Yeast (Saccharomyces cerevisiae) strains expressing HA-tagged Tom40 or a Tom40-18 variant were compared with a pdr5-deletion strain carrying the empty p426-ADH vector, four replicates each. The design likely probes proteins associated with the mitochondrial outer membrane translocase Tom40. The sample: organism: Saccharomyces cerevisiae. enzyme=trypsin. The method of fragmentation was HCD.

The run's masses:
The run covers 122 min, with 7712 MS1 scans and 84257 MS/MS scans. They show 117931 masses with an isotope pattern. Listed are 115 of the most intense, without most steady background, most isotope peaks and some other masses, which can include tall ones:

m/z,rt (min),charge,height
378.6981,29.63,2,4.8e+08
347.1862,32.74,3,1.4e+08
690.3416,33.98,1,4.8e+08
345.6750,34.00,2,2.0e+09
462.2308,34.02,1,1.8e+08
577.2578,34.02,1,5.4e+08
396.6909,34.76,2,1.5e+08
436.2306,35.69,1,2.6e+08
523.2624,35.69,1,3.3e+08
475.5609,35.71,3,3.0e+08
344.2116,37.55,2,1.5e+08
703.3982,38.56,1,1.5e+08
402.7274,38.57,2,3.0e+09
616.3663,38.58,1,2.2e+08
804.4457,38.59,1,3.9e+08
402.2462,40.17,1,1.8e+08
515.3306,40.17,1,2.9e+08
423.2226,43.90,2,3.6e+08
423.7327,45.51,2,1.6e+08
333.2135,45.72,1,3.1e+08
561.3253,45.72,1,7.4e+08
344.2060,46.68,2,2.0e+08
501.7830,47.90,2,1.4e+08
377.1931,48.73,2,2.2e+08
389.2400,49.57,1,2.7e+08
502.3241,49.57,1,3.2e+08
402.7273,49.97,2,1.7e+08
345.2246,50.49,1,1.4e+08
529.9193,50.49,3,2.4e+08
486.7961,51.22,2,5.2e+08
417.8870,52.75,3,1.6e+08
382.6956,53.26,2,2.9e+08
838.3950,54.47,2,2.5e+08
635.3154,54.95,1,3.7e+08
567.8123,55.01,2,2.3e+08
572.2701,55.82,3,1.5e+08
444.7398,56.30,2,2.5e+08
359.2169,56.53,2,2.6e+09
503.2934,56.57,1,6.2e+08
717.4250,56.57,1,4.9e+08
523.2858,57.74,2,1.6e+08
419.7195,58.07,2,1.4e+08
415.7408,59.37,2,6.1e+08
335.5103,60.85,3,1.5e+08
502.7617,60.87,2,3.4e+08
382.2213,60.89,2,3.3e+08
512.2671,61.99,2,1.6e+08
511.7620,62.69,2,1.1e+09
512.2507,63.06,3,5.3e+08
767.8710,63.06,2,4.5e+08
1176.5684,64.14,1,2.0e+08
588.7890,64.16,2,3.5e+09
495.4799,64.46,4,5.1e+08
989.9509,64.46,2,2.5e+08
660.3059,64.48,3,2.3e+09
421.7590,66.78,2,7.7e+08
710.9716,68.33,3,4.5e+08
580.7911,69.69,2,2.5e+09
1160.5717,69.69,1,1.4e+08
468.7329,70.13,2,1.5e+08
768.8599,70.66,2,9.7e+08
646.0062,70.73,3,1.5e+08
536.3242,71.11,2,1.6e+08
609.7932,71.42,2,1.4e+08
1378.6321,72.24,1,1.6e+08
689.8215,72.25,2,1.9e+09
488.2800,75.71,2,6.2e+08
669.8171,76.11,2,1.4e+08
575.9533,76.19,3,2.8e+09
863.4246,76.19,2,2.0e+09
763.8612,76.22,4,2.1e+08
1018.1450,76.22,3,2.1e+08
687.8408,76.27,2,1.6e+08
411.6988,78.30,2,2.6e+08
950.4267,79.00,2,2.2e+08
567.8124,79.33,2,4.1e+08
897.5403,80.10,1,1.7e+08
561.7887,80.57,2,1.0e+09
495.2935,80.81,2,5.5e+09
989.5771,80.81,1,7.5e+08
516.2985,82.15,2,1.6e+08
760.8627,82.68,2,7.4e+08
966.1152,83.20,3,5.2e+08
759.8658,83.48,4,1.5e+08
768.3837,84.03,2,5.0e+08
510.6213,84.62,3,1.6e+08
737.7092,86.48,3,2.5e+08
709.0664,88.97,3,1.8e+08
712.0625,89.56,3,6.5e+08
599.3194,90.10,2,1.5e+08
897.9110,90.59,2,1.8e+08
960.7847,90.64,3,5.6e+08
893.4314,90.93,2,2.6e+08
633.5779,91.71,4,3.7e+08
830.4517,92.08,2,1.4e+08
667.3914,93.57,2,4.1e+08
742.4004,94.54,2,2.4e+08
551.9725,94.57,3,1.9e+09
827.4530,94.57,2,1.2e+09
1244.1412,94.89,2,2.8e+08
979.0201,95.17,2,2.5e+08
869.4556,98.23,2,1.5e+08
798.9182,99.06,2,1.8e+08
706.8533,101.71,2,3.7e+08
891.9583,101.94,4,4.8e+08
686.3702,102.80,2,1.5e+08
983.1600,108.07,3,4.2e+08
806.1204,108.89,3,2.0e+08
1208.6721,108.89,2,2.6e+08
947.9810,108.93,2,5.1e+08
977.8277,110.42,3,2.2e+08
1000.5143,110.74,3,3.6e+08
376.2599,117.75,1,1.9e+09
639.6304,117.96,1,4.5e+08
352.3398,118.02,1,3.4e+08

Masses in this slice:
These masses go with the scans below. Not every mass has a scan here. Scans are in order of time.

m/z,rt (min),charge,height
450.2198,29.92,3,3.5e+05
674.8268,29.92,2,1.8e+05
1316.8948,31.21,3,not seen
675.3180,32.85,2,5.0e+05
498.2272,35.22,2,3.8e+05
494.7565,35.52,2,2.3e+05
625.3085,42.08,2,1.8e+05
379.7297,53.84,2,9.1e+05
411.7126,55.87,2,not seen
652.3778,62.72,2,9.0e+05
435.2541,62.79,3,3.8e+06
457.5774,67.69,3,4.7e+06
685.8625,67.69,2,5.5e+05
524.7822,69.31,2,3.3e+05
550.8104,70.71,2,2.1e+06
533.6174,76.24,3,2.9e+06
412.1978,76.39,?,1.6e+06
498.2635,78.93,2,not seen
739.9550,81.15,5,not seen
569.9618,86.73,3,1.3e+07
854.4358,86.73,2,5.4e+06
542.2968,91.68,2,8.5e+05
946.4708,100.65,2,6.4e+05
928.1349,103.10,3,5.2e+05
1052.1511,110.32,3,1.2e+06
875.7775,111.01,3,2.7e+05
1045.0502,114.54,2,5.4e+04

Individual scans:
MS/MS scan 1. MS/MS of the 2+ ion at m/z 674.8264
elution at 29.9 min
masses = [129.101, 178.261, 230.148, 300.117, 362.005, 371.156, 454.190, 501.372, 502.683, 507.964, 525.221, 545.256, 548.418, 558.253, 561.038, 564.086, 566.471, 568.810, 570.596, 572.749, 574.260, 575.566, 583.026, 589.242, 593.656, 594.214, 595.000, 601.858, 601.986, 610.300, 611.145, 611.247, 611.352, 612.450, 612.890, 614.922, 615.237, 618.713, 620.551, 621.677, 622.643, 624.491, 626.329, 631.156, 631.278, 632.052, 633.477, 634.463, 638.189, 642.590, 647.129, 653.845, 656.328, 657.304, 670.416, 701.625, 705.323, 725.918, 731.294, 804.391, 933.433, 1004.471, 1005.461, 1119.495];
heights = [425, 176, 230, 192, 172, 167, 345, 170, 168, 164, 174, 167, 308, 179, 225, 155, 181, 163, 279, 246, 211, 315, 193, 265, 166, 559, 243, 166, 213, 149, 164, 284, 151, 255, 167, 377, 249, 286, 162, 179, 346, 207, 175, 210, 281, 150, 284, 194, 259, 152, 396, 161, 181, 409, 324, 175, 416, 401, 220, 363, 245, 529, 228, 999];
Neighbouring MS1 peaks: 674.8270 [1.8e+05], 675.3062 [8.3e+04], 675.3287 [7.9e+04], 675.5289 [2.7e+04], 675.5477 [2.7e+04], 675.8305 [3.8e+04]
Leading candidate: TKDAEVNNGSSAR (prob. 0.90)
Labelled peaks: b2 (230.148), b5 (545.256), y6-NH3 (574.260), y7 (705.323), y8 (804.391), y9 (933.433), y10 (1004.471), y11 (1119.495)

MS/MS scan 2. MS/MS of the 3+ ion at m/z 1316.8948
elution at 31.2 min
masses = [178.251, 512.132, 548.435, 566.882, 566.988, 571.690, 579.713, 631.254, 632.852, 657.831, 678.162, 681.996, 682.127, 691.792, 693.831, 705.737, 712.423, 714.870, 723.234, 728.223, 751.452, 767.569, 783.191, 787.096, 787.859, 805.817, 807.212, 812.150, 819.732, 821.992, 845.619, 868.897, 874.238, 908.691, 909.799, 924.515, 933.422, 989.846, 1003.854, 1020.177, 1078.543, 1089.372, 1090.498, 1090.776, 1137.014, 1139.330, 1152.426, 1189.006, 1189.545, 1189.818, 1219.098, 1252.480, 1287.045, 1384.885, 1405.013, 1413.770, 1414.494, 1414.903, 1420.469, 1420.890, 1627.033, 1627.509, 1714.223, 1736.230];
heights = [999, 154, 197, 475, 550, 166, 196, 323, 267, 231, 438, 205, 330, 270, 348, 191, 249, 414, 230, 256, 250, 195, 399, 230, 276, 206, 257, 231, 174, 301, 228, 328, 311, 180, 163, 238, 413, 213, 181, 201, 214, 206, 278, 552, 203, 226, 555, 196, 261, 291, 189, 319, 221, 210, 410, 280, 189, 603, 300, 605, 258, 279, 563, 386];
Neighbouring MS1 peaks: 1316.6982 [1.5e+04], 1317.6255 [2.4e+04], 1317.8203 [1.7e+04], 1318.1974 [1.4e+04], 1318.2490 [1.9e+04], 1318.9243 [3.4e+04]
Leading candidate: unknown

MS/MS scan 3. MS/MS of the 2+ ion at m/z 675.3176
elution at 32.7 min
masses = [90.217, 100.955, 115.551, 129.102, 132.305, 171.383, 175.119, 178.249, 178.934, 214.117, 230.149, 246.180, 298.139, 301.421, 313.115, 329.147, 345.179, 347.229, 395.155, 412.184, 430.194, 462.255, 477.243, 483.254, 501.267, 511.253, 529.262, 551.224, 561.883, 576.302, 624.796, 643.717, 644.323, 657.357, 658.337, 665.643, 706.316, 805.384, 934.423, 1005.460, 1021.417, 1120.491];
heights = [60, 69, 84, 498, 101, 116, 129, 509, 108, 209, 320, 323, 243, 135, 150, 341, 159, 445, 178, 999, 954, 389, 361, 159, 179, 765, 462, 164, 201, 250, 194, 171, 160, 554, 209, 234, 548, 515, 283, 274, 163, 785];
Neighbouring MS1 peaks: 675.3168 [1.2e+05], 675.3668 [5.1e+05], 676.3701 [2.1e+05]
Compared with scan 1, this peptide measures about 0.98 Da heavier. Recurring here: that scan's b2. Shifted by that mass: scan 1's y7 to 706.316, y8 to 805.384, y9 to 934.423, y10 to 1005.460, y11 to 1120.491.
Leading candidate: TKDAEVNN(deam)GSSAR (prob. 0.98)
Labelled peaks: y1 (175.119), b2 (230.149), internal VNN(deam) (329.147), b3 (345.179), y5 (477.243), y12 2+ (624.796), b6 (644.323), y7 (706.316), y8 (805.384), y9 (934.423), y10 (1005.460), y11 (1120.491)

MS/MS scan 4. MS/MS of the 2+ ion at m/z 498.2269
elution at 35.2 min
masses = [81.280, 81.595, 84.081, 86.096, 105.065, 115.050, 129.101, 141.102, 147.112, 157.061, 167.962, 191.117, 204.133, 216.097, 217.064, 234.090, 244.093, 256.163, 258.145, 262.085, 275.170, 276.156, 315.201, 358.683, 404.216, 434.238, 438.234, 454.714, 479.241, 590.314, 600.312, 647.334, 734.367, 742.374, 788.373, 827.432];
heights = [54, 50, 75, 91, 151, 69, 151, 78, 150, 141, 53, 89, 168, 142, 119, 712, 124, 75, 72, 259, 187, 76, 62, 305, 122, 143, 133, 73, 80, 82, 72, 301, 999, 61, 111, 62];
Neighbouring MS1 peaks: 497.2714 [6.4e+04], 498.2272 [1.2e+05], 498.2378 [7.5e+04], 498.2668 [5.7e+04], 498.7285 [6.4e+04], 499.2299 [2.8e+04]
Leading candidate: SC[+71.0371]SGSVEAGK (prob. 0.90)
Labelled peaks: imm. K-NH3 (84.081), y1-H2O (129.101), y1 (147.112), y2 (204.133), a2 (234.090), y3-NH3 (258.145), b2 (262.085), y3 (275.170), y8-H2O 2+ (358.683), y4 (404.216), y9 2+ (454.714), y6 (590.314), y7 (647.334), y8 (734.367)

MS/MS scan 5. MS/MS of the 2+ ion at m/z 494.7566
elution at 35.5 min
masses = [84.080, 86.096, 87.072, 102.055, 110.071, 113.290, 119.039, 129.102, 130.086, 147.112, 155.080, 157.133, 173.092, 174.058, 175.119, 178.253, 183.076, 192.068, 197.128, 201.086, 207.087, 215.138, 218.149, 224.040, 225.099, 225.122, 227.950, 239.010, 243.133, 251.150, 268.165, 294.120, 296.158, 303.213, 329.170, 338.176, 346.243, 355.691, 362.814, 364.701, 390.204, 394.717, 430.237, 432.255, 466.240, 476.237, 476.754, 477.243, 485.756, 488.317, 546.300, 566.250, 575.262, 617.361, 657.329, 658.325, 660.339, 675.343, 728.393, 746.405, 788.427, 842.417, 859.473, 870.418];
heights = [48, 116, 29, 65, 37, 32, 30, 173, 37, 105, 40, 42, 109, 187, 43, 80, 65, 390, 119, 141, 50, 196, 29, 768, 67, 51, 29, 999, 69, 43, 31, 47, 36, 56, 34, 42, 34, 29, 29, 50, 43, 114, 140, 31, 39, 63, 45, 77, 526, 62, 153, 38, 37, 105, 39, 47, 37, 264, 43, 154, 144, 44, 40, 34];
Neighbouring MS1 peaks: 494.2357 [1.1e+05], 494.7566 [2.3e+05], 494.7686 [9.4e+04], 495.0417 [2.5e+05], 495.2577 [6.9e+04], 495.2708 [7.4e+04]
Leading candidate: EALENERK (prob. 0.99)
Labelled peaks: imm. K-NH3 (84.080), imm. L/I (86.096), a1 (102.055), y1-H2O (129.102), y1-NH3 (130.086), y1 (147.112), a2 (173.092), b2-H2O (183.076), b2 (201.086), b3-H2O (296.158), y2 (303.213), y5-H2O 2+ (329.170), y5 2+ (338.176), y6 2+ (394.717), y7 2+ (430.237), y3 (432.255), p-H2O 2+ (485.756), y4 (546.300), y5-H2O (657.329), y5-NH3 (658.325), y5 (675.343), y6 (788.427), y7 (859.473)

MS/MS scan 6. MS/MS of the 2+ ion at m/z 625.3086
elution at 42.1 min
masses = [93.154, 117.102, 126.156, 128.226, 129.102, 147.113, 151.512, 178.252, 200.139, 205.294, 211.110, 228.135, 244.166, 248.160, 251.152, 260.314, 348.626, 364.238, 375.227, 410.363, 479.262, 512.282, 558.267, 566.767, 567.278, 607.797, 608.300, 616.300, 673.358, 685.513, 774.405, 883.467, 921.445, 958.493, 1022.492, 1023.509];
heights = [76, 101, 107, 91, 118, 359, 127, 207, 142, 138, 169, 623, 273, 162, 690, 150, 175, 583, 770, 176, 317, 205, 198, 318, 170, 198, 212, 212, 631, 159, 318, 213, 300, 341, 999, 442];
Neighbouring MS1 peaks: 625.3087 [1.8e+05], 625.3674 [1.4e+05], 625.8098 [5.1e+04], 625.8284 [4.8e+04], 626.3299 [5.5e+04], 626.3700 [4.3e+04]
Leading candidate: VQTM(ox)TPEQATK (prob. 0.99)
Labelled peaks: y1-H2O (129.102), y1 (147.113), a2 (200.139), b2-NH3 (211.110), b2 (228.135), y2 (248.160), y10-H2O 2+ (566.767), p-H2O 2+ (616.300), y6 (673.358), y7 (774.405), y8 (921.445), y9-CH4SO (958.493), y9 (1022.492)

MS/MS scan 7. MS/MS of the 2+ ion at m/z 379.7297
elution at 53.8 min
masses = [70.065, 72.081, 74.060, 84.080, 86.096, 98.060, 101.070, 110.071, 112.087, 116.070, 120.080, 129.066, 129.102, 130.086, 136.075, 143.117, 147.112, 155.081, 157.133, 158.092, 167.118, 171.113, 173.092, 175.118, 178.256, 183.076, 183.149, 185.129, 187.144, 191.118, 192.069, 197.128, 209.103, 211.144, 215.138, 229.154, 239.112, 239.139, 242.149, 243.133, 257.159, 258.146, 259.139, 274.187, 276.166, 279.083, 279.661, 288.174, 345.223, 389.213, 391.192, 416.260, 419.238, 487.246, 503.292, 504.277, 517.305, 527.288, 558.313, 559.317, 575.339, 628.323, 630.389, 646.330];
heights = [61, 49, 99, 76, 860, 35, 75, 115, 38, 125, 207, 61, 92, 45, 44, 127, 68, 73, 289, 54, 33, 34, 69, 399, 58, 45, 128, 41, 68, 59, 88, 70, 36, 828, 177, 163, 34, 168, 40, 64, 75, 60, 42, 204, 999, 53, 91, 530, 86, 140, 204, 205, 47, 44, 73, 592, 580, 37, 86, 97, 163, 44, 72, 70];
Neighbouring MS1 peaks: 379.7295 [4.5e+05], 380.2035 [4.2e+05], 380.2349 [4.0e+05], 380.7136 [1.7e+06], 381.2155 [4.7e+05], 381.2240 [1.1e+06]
Leading candidate: GAITAAVR (prob. 0.99)
Labelled peaks: imm. V (72.081), imm. T (74.060), imm. L/I (86.096), a2 (101.070), imm. R-NH3 (112.087), b2 (129.066), y1-NH3 (158.092), y1 (175.118), b3 (242.149), y2-NH3 (257.159), y2 (274.187), y3 (345.223), y4 (416.260), y5 (517.305), y6 (630.389)

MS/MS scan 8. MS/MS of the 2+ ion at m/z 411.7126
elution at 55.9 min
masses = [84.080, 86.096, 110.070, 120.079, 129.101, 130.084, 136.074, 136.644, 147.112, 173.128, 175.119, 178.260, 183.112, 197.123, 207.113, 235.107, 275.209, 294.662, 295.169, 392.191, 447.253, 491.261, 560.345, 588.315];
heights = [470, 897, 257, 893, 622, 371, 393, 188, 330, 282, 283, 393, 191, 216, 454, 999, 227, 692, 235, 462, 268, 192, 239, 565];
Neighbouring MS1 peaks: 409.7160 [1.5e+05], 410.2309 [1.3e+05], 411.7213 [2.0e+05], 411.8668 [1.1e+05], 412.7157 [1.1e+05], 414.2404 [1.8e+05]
Leading candidate: FSPVC[+71.0371]AK (prob. 0.90)
Labelled peaks: imm. K-NH3 (84.080), imm. F (120.079), y1-H2O (129.101), y1-NH3 (130.084), y1 (147.112), a2 (207.113), b2 (235.107), y5 2+ (294.662), y3 (392.191), y4 (491.261), y5 (588.315)

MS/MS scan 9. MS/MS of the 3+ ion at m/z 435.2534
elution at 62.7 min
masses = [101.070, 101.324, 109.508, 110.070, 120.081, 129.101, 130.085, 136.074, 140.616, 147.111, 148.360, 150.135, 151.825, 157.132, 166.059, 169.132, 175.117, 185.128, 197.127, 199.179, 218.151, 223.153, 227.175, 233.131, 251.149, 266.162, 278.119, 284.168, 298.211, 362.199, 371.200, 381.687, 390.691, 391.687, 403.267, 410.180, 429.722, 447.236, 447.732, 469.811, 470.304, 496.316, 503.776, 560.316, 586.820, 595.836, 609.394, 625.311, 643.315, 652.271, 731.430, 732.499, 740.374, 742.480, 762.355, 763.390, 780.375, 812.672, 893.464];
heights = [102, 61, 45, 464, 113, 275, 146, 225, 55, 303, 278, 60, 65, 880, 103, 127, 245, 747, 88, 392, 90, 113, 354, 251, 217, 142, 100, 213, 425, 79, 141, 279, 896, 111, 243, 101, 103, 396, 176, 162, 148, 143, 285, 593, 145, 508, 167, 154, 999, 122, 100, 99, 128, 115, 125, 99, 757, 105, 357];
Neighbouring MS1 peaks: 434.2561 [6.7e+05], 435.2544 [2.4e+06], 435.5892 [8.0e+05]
Leading candidate: LALLLHGSQSHK (prob. 0.99)
Labelled peaks: imm. Q (101.070), imm. H (110.070), y1-H2O (129.101), y1-NH3 (130.085), y1 (147.111), a2 (157.132), b2 (185.128), internal LL-CO (199.179), internal LH-CO (223.153), internal LL (227.175), internal LH (251.149), y2-H2O (266.162), y2 (284.168), b3 (298.211), y3 (371.200), y7-H2O 2+ (381.687), y7 2+ (390.691), internal HGSQ (410.180), y8 2+ (447.236), y9 2+ (503.776), y10 2+ (560.316), y11-H2O 2+ (586.820), y11 2+ (595.836), y6-H2O (625.311), y6 (643.315), y7-H2O (762.355), y7 (780.375), y8 (893.464)

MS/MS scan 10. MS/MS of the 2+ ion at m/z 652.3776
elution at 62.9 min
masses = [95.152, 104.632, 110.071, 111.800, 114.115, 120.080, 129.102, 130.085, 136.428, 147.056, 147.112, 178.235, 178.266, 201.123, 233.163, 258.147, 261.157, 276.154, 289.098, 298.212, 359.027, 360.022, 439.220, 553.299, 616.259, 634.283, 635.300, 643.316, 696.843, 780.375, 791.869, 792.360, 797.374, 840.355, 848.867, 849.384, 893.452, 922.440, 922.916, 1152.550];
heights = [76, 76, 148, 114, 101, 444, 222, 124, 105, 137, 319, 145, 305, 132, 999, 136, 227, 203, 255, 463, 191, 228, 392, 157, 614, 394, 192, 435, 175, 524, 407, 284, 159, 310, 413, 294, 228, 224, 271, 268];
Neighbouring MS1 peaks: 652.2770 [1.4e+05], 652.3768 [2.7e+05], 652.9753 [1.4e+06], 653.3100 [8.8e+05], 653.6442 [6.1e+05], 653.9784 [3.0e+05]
Same neutral mass as scan 9, in a different charge state and at about the same time. The peaks in common include that scan's b3, y1, y6, y7 and y8.
Leading candidate: LALLLHGSQSHK (prob. 0.90)
Labelled peaks: imm. H (110.071), y1-H2O (129.102), y1-NH3 (130.085), y1 (147.112), b3 (298.212), y6 (643.316), y7 (780.375), y8 (893.452)

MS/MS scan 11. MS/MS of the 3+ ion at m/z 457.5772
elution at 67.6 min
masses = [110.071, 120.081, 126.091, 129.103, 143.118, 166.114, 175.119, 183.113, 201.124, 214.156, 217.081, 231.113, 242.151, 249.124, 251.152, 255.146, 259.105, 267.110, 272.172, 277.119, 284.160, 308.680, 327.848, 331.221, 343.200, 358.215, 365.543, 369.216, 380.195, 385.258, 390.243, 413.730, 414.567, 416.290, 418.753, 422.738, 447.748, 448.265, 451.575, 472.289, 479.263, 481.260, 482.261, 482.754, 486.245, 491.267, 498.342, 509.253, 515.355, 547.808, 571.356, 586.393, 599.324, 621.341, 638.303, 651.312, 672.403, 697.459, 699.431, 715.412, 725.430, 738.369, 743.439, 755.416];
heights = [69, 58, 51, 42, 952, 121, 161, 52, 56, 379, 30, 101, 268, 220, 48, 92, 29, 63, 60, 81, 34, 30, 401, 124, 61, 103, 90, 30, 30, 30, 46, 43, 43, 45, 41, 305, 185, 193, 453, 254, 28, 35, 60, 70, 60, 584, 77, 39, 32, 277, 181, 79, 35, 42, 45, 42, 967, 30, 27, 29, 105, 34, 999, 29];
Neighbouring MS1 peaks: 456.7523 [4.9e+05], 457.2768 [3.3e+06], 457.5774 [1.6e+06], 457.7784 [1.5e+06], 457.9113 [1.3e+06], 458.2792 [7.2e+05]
Leading candidate: EFIHEVIGDRR (prob. 0.99)
Labelled peaks: imm. H (110.071), imm. F (120.081), y2 2+ (166.114), y1 (175.119), a2 (249.124), b2-H2O (259.105), b2 (277.119), y5 2+ (308.680), y8 3+ (327.848), y2 (331.221), y6 2+ (358.215), y9 3+ (365.543), internal IHE (380.195), y7-H2O 2+ (413.730), y10 3+ (414.567), y7 2+ (422.738), p-H2O 3+ (451.575), internal IHEV (479.263), y8-H2O 2+ (482.261), y8-NH3 2+ (482.754), y4-NH3 (486.245), y8 2+ (491.267), b4-H2O (509.253), y9 2+ (547.808), y5-NH3 (599.324), y10 2+ (621.341)

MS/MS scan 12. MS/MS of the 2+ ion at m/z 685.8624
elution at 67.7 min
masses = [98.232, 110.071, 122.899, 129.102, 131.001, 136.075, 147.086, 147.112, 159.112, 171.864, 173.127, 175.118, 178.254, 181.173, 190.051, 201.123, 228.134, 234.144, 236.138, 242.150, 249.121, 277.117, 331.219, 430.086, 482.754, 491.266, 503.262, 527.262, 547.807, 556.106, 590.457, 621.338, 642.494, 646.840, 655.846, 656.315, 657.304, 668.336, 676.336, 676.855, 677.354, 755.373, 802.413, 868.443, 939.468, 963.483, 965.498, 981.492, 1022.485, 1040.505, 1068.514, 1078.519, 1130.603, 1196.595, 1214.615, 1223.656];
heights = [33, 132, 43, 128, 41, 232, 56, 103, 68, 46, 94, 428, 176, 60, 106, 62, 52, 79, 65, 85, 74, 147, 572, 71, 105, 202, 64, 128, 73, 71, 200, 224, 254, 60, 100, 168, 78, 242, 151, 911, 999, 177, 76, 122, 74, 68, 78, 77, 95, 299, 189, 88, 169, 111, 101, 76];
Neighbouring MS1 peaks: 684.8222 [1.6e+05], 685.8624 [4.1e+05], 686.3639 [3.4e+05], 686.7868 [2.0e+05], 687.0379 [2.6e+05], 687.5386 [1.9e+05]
The same neutral mass as scan 11, in a different charge state and at about the same time. Shared peaks include that scan's b2, y1, y2, y8 2+, y9 2+ and y10 2+.
Leading candidate: EFIHEVIGDRR (prob. 0.99)
Labelled peaks: imm. H (110.071), y1 (175.118), a2 (249.121), b2 (277.117), y2 (331.219), y8-NH3 2+ (482.754), y8 2+ (491.266), y4 (503.262), b4 (527.262), y9 2+ (547.807), y10 2+ (621.338), b5 (656.315), p-H2O 2+ (676.855), p-NH3 2+ (677.354), b6 (755.373), b7 (868.443), b9-H2O (1022.485), b9 (1040.505), b10 (1196.595), y10-H2O (1223.656)

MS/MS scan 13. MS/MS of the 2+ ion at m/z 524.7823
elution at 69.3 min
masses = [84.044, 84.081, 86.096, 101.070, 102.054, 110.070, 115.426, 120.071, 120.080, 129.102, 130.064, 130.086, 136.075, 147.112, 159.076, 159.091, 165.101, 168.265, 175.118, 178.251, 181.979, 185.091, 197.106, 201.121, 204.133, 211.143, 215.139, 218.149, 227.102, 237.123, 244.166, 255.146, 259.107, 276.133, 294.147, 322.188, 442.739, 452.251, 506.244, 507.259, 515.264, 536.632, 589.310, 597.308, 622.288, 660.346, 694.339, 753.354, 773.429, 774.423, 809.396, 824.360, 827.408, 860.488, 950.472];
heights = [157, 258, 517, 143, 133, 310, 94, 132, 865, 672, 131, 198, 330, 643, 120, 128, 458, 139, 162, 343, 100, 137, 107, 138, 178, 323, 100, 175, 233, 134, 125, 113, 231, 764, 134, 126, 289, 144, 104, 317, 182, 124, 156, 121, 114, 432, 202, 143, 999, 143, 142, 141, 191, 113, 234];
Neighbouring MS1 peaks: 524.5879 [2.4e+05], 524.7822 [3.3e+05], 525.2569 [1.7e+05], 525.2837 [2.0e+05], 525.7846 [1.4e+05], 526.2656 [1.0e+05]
Leading candidate: FQLAHSFAK (prob. 0.99)
Labelled peaks: imm. Q-NH3 (84.044), imm. K-NH3 (84.081), imm. L/I (86.096), imm. Q (101.070), imm. H (110.070), imm. F (120.080), y1-H2O (129.102), y1-NH3 (130.086), y1 (147.112), y2-NH3 (201.121), y2 (218.149), b2-NH3 (259.107), b2 (276.133), internal LAH (322.188), y8-NH3 2+ (442.739), y4 (452.251), y5 (589.310), b5 (597.308), y6 (660.346), y7 (773.429)

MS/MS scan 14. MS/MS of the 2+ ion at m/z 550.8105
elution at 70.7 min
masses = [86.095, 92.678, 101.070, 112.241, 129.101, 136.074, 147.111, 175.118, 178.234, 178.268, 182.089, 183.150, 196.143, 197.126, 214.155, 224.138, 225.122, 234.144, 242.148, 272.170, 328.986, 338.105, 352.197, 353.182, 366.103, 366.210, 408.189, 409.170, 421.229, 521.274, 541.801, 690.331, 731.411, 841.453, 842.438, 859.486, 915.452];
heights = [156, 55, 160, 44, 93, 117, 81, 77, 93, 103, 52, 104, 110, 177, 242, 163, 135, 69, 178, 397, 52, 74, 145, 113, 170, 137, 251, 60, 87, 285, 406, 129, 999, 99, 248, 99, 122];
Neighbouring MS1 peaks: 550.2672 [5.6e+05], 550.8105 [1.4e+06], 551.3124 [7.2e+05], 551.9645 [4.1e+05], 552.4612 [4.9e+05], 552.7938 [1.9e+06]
Leading candidate: QLQPILC[+71.0371]SK (prob. 0.90)
Labelled peaks: imm. L/I (86.095), a1 (101.070), y1-H2O (129.101), y1 (147.111), a2 (214.155), b2-H2O (224.138), b2-NH3 (225.122), y2 (234.144), b2 (242.148), b3-H2O (352.197), b3-NH3 (353.182), y6 2+ (366.210), y3 (408.189), y7-H2O 2+ (421.229), y4 (521.274), p-H2O 2+ (541.801), y6 (731.411), y7-H2O (841.453), y7-NH3 (842.438)

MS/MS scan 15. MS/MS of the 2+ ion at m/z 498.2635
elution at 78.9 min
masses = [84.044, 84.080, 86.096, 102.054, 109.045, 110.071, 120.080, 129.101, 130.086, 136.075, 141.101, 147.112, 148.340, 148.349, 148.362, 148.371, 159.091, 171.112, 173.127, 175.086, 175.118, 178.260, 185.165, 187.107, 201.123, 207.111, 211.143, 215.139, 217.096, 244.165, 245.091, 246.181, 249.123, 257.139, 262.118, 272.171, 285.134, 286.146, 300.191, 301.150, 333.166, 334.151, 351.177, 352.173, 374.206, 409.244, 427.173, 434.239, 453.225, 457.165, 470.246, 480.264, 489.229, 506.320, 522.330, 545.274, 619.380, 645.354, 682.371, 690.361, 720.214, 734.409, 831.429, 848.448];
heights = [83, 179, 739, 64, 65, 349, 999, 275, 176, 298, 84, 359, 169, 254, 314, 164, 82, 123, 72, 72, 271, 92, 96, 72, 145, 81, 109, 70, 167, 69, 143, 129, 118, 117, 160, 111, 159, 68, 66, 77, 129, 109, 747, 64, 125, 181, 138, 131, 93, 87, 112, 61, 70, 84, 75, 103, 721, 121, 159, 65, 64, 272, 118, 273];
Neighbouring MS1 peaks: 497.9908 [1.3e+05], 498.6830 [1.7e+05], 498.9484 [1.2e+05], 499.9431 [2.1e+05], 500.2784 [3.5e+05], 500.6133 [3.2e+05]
Leading candidate: FNDPLYVK (prob. 0.99)
Labelled peaks: imm. K-NH3 (84.080), imm. L/I (86.096), imm. F (120.080), y1-H2O (129.101), y1-NH3 (130.086), imm. Y (136.075), y1 (147.112), internal PL (211.143), b2-NH3 (245.091), y2 (246.181), b2 (262.118), internal PLY (374.206), y3 (409.244), b4-NH3 (457.165), y4 (522.330), y5 (619.380), y6 (734.409), y7-NH3 (831.429), y7 (848.448)

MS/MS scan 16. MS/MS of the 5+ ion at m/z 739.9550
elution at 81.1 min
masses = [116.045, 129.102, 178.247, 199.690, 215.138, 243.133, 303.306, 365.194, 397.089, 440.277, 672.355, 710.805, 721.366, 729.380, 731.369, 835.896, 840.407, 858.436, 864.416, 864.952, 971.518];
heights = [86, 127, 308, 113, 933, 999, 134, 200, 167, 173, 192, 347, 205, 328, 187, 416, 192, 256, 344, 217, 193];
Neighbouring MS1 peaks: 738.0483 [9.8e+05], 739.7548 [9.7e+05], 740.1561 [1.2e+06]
Leading candidate: LELGQGQYHSIEHYALHDNIM(ox)EEIEGPKDANK via the M+1 peak (prob. 0.60)
Labelled peaks: y1-H2O (129.102), a2 (215.138), b2 (243.133), y7 2+ (365.194), y6 (672.355), y7 (729.380), y8-H2O (840.407), y8 (858.436), y9 (971.518)

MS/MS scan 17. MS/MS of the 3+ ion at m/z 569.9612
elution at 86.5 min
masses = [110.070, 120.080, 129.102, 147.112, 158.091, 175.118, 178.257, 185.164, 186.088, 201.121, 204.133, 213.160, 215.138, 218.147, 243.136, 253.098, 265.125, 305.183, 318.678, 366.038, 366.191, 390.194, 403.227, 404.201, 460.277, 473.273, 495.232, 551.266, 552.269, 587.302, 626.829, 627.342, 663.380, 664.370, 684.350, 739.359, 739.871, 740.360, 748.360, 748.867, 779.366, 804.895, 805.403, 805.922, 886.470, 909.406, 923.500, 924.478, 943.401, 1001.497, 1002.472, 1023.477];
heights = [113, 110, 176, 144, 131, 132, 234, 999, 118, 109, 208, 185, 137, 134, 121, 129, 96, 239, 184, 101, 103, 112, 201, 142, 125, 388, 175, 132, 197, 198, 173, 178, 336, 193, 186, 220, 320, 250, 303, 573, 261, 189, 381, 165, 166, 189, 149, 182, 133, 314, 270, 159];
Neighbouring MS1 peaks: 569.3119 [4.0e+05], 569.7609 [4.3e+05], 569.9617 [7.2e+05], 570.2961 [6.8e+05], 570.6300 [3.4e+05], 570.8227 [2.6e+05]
Leading candidate: VIEDLHDWINPATGK (prob. 0.99)
Labelled peaks: imm. H (110.070), y1-H2O (129.102), y1 (147.112), a2 (185.164), y2 (204.133), b2 (213.160), y3 (305.183), y5 (473.273), b9-H2O 2+ (552.269), y13-H2O 2+ (739.359), y13 2+ (748.360), y14 2+ (804.895), y8 (886.470), y9 (1001.497)

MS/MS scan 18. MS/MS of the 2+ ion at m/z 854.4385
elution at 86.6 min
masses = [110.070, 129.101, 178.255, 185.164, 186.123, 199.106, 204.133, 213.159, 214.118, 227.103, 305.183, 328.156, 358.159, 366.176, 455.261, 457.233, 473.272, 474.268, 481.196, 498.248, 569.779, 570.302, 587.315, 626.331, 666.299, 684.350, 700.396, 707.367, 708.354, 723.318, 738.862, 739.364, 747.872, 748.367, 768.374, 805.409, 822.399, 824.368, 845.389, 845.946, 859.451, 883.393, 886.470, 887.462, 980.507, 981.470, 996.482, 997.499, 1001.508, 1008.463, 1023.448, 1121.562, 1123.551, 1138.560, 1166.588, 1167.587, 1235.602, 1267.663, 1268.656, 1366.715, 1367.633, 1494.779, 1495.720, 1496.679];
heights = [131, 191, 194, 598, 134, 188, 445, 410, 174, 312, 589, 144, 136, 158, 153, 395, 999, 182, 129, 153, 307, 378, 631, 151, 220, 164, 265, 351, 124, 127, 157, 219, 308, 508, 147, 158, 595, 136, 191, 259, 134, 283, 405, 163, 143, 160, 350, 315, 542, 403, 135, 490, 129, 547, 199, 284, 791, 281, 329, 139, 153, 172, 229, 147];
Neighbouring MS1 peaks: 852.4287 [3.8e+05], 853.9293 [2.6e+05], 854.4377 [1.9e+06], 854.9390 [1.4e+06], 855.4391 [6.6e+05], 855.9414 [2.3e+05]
Same neutral mass as scan 17, at another charge and at about the same time. Recurring here: that scan's b2, y2, y3, y5, y8, y9 and y13 2+.
Leading candidate: VIEDLHDWINPATGK (prob. 0.99)
Labelled peaks: imm. H (110.070), y1-H2O (129.101), a2 (185.164), y2-H2O (186.123), y2 (204.133), b2 (213.159), y3 (305.183), internal IED (358.159), internal DLH (366.176), y5-H2O (455.261), b4 (457.233), y5 (473.272), y10 2+ (569.779), y6 (587.315), y11 2+ (626.331), y7 (700.396), b6 (707.367), y13-H2O 2+ (739.364), y13 2+ (748.367), b7 (822.399), y8 (886.470), y9 (1001.508), b8 (1008.463), b9 (1121.562), y10 (1138.560), b10 (1235.602), y13 (1495.720)

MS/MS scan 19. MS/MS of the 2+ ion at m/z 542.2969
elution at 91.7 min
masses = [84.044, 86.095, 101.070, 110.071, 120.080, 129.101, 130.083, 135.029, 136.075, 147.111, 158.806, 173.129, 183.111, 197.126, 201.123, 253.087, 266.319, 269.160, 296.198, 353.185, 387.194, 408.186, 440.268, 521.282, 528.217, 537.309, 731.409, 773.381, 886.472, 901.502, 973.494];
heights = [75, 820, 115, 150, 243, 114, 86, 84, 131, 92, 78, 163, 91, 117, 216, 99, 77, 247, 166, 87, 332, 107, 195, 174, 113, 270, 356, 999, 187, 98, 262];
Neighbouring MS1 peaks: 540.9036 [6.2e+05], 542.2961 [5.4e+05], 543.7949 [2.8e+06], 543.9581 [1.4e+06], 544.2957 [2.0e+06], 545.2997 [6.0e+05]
Compared with scan 14, this peptide measures about 17.03 Da lighter. The peaks in common include scan 14's y1, y3, y4 and y6.
Leading candidate: [-17.0265]-QLQPILC[+71.0371]SK (prob. 0.90)
Labelled peaks: a1 (84.044), imm. L/I (86.095), imm. Q (101.070), y1-H2O (129.101), y1 (147.111), a2 (197.126), b3 (353.185), y3 (408.186), y4 (521.282), y6 (731.409)

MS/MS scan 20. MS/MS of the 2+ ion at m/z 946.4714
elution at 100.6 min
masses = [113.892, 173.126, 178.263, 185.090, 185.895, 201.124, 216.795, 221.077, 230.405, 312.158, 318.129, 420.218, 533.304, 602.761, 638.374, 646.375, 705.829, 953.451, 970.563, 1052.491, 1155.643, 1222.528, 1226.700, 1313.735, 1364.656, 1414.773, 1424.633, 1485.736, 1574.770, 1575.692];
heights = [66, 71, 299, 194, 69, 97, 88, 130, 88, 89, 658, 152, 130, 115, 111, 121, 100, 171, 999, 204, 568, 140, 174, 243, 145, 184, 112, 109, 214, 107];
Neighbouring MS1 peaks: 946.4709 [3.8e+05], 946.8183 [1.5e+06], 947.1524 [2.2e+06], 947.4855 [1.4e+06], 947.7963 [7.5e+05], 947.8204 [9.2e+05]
Leading candidate: VTEFLSMELAKDPIPSD (prob. 0.85)
Labelled peaks: a2 (173.126), b2 (201.124), y2 (221.077), b3-H2O (312.158), y3 (318.129), b12 (1364.656)

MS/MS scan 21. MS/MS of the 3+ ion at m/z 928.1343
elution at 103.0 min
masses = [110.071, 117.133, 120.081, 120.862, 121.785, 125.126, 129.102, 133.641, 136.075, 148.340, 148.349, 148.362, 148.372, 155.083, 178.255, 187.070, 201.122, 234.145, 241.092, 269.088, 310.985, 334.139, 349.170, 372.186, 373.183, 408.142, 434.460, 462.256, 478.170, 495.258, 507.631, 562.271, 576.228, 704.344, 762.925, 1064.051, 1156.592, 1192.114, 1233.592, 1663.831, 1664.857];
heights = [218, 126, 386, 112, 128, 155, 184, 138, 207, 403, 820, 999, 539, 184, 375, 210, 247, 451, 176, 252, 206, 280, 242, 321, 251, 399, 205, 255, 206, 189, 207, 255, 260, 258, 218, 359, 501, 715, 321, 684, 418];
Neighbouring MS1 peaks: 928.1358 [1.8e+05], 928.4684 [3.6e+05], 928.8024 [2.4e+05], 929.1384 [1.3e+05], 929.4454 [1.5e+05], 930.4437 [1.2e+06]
Leading candidate: GDGGLANAAAIAHPSFVSIEEIEAIDSK (prob. 0.90)
Labelled peaks: imm. H (110.071), imm. F (120.081), y1-H2O (129.102), y2 (234.145), b4-H2O (269.088), y3 (349.170), y4 (462.256), y20 2+ (1064.051), y22 2+ (1156.592), y23 2+ (1192.114), y15 (1663.831)

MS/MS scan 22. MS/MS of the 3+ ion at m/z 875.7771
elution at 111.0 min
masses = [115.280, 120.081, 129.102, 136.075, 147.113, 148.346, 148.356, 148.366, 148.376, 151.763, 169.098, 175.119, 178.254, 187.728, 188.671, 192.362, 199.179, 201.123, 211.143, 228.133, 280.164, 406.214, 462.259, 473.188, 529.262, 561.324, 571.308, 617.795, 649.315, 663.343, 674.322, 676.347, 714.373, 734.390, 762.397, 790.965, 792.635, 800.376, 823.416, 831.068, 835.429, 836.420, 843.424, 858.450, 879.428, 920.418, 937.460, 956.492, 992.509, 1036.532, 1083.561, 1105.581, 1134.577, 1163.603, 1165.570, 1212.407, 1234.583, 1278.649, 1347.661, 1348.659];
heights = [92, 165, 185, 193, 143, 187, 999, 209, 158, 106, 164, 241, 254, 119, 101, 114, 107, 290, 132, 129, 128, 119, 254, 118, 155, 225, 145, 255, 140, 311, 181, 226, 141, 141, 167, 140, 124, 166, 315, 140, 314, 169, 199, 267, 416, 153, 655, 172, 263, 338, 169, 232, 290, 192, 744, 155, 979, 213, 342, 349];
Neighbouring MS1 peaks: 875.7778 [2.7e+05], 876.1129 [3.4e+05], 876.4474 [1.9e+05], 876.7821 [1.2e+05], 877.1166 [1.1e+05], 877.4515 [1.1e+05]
Leading candidate: VDEELKELYDIIEVNFDVDTVK (prob. 0.99)
Labelled peaks: imm. F (120.081), y1-H2O (129.102), imm. Y (136.075), y1 (147.113), internal TV (201.123), y4 (462.259), b4 (473.188), y5 (561.324), b10 2+ (617.795), y6 (676.347), b6 (714.373), y7 (823.416), y14 2+ (835.429), b14-NH3 2+ (836.420), y8 (937.460), b8 (956.492), y9 (1036.532), y10 (1165.570), b10 (1234.583), y11 (1278.649), b11 (1347.661), b11 13C (1348.659)

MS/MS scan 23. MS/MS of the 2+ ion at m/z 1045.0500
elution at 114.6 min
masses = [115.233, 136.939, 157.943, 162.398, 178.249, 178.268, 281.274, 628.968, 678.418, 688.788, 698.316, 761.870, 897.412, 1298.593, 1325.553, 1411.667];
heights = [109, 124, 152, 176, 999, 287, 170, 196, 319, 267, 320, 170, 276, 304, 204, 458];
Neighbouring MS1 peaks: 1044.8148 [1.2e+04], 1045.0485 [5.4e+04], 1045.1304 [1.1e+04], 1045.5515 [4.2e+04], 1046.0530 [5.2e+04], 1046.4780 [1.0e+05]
Leading candidate: (pyro)-QLLLNILNSSIAQYSGSER (prob. 0.60)
Labelled peaks: b6 (678.418), y6 (698.316), y8 (897.412), y12 (1298.593), y13 (1411.667)

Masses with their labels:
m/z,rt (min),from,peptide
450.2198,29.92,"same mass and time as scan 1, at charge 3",TKDAEVNNGSSAR
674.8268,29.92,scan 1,TKDAEVNNGSSAR
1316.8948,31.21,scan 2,unlabelled
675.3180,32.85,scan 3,TKDAEVNN(deam)GSSAR
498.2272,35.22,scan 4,SC[+71.0371]SGSVEAGK
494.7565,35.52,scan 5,EALENERK
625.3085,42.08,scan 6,VQTM(ox)TPEQATK
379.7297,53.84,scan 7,GAITAAVR
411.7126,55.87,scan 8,FSPVC[+71.0371]AK
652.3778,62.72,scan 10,LALLLHGSQSHK
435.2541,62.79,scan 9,LALLLHGSQSHK
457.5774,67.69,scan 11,EFIHEVIGDRR
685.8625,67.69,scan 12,EFIHEVIGDRR
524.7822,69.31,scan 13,FQLAHSFAK
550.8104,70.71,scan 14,QLQPILC[+71.0371]SK
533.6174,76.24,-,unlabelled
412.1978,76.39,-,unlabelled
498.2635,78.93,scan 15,FNDPLYVK
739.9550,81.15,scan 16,LELGQGQYHSIEHYALHDNIM(ox)EEIEGPKDANK via the M+1 peak (uncertain)
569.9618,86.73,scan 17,VIEDLHDWINPATGK
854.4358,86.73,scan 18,VIEDLHDWINPATGK
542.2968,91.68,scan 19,[-17.0265]-QLQPILC[+71.0371]SK
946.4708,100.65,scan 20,VTEFLSMELAKDPIPSD
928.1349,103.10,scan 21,GDGGLANAAAIAHPSFVSIEEIEAIDSK
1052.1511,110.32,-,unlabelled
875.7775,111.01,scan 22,VDEELKELYDIIEVNFDVDTVK
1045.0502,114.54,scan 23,(pyro)-QLLLNILNSSIAQYSGSER (uncertain)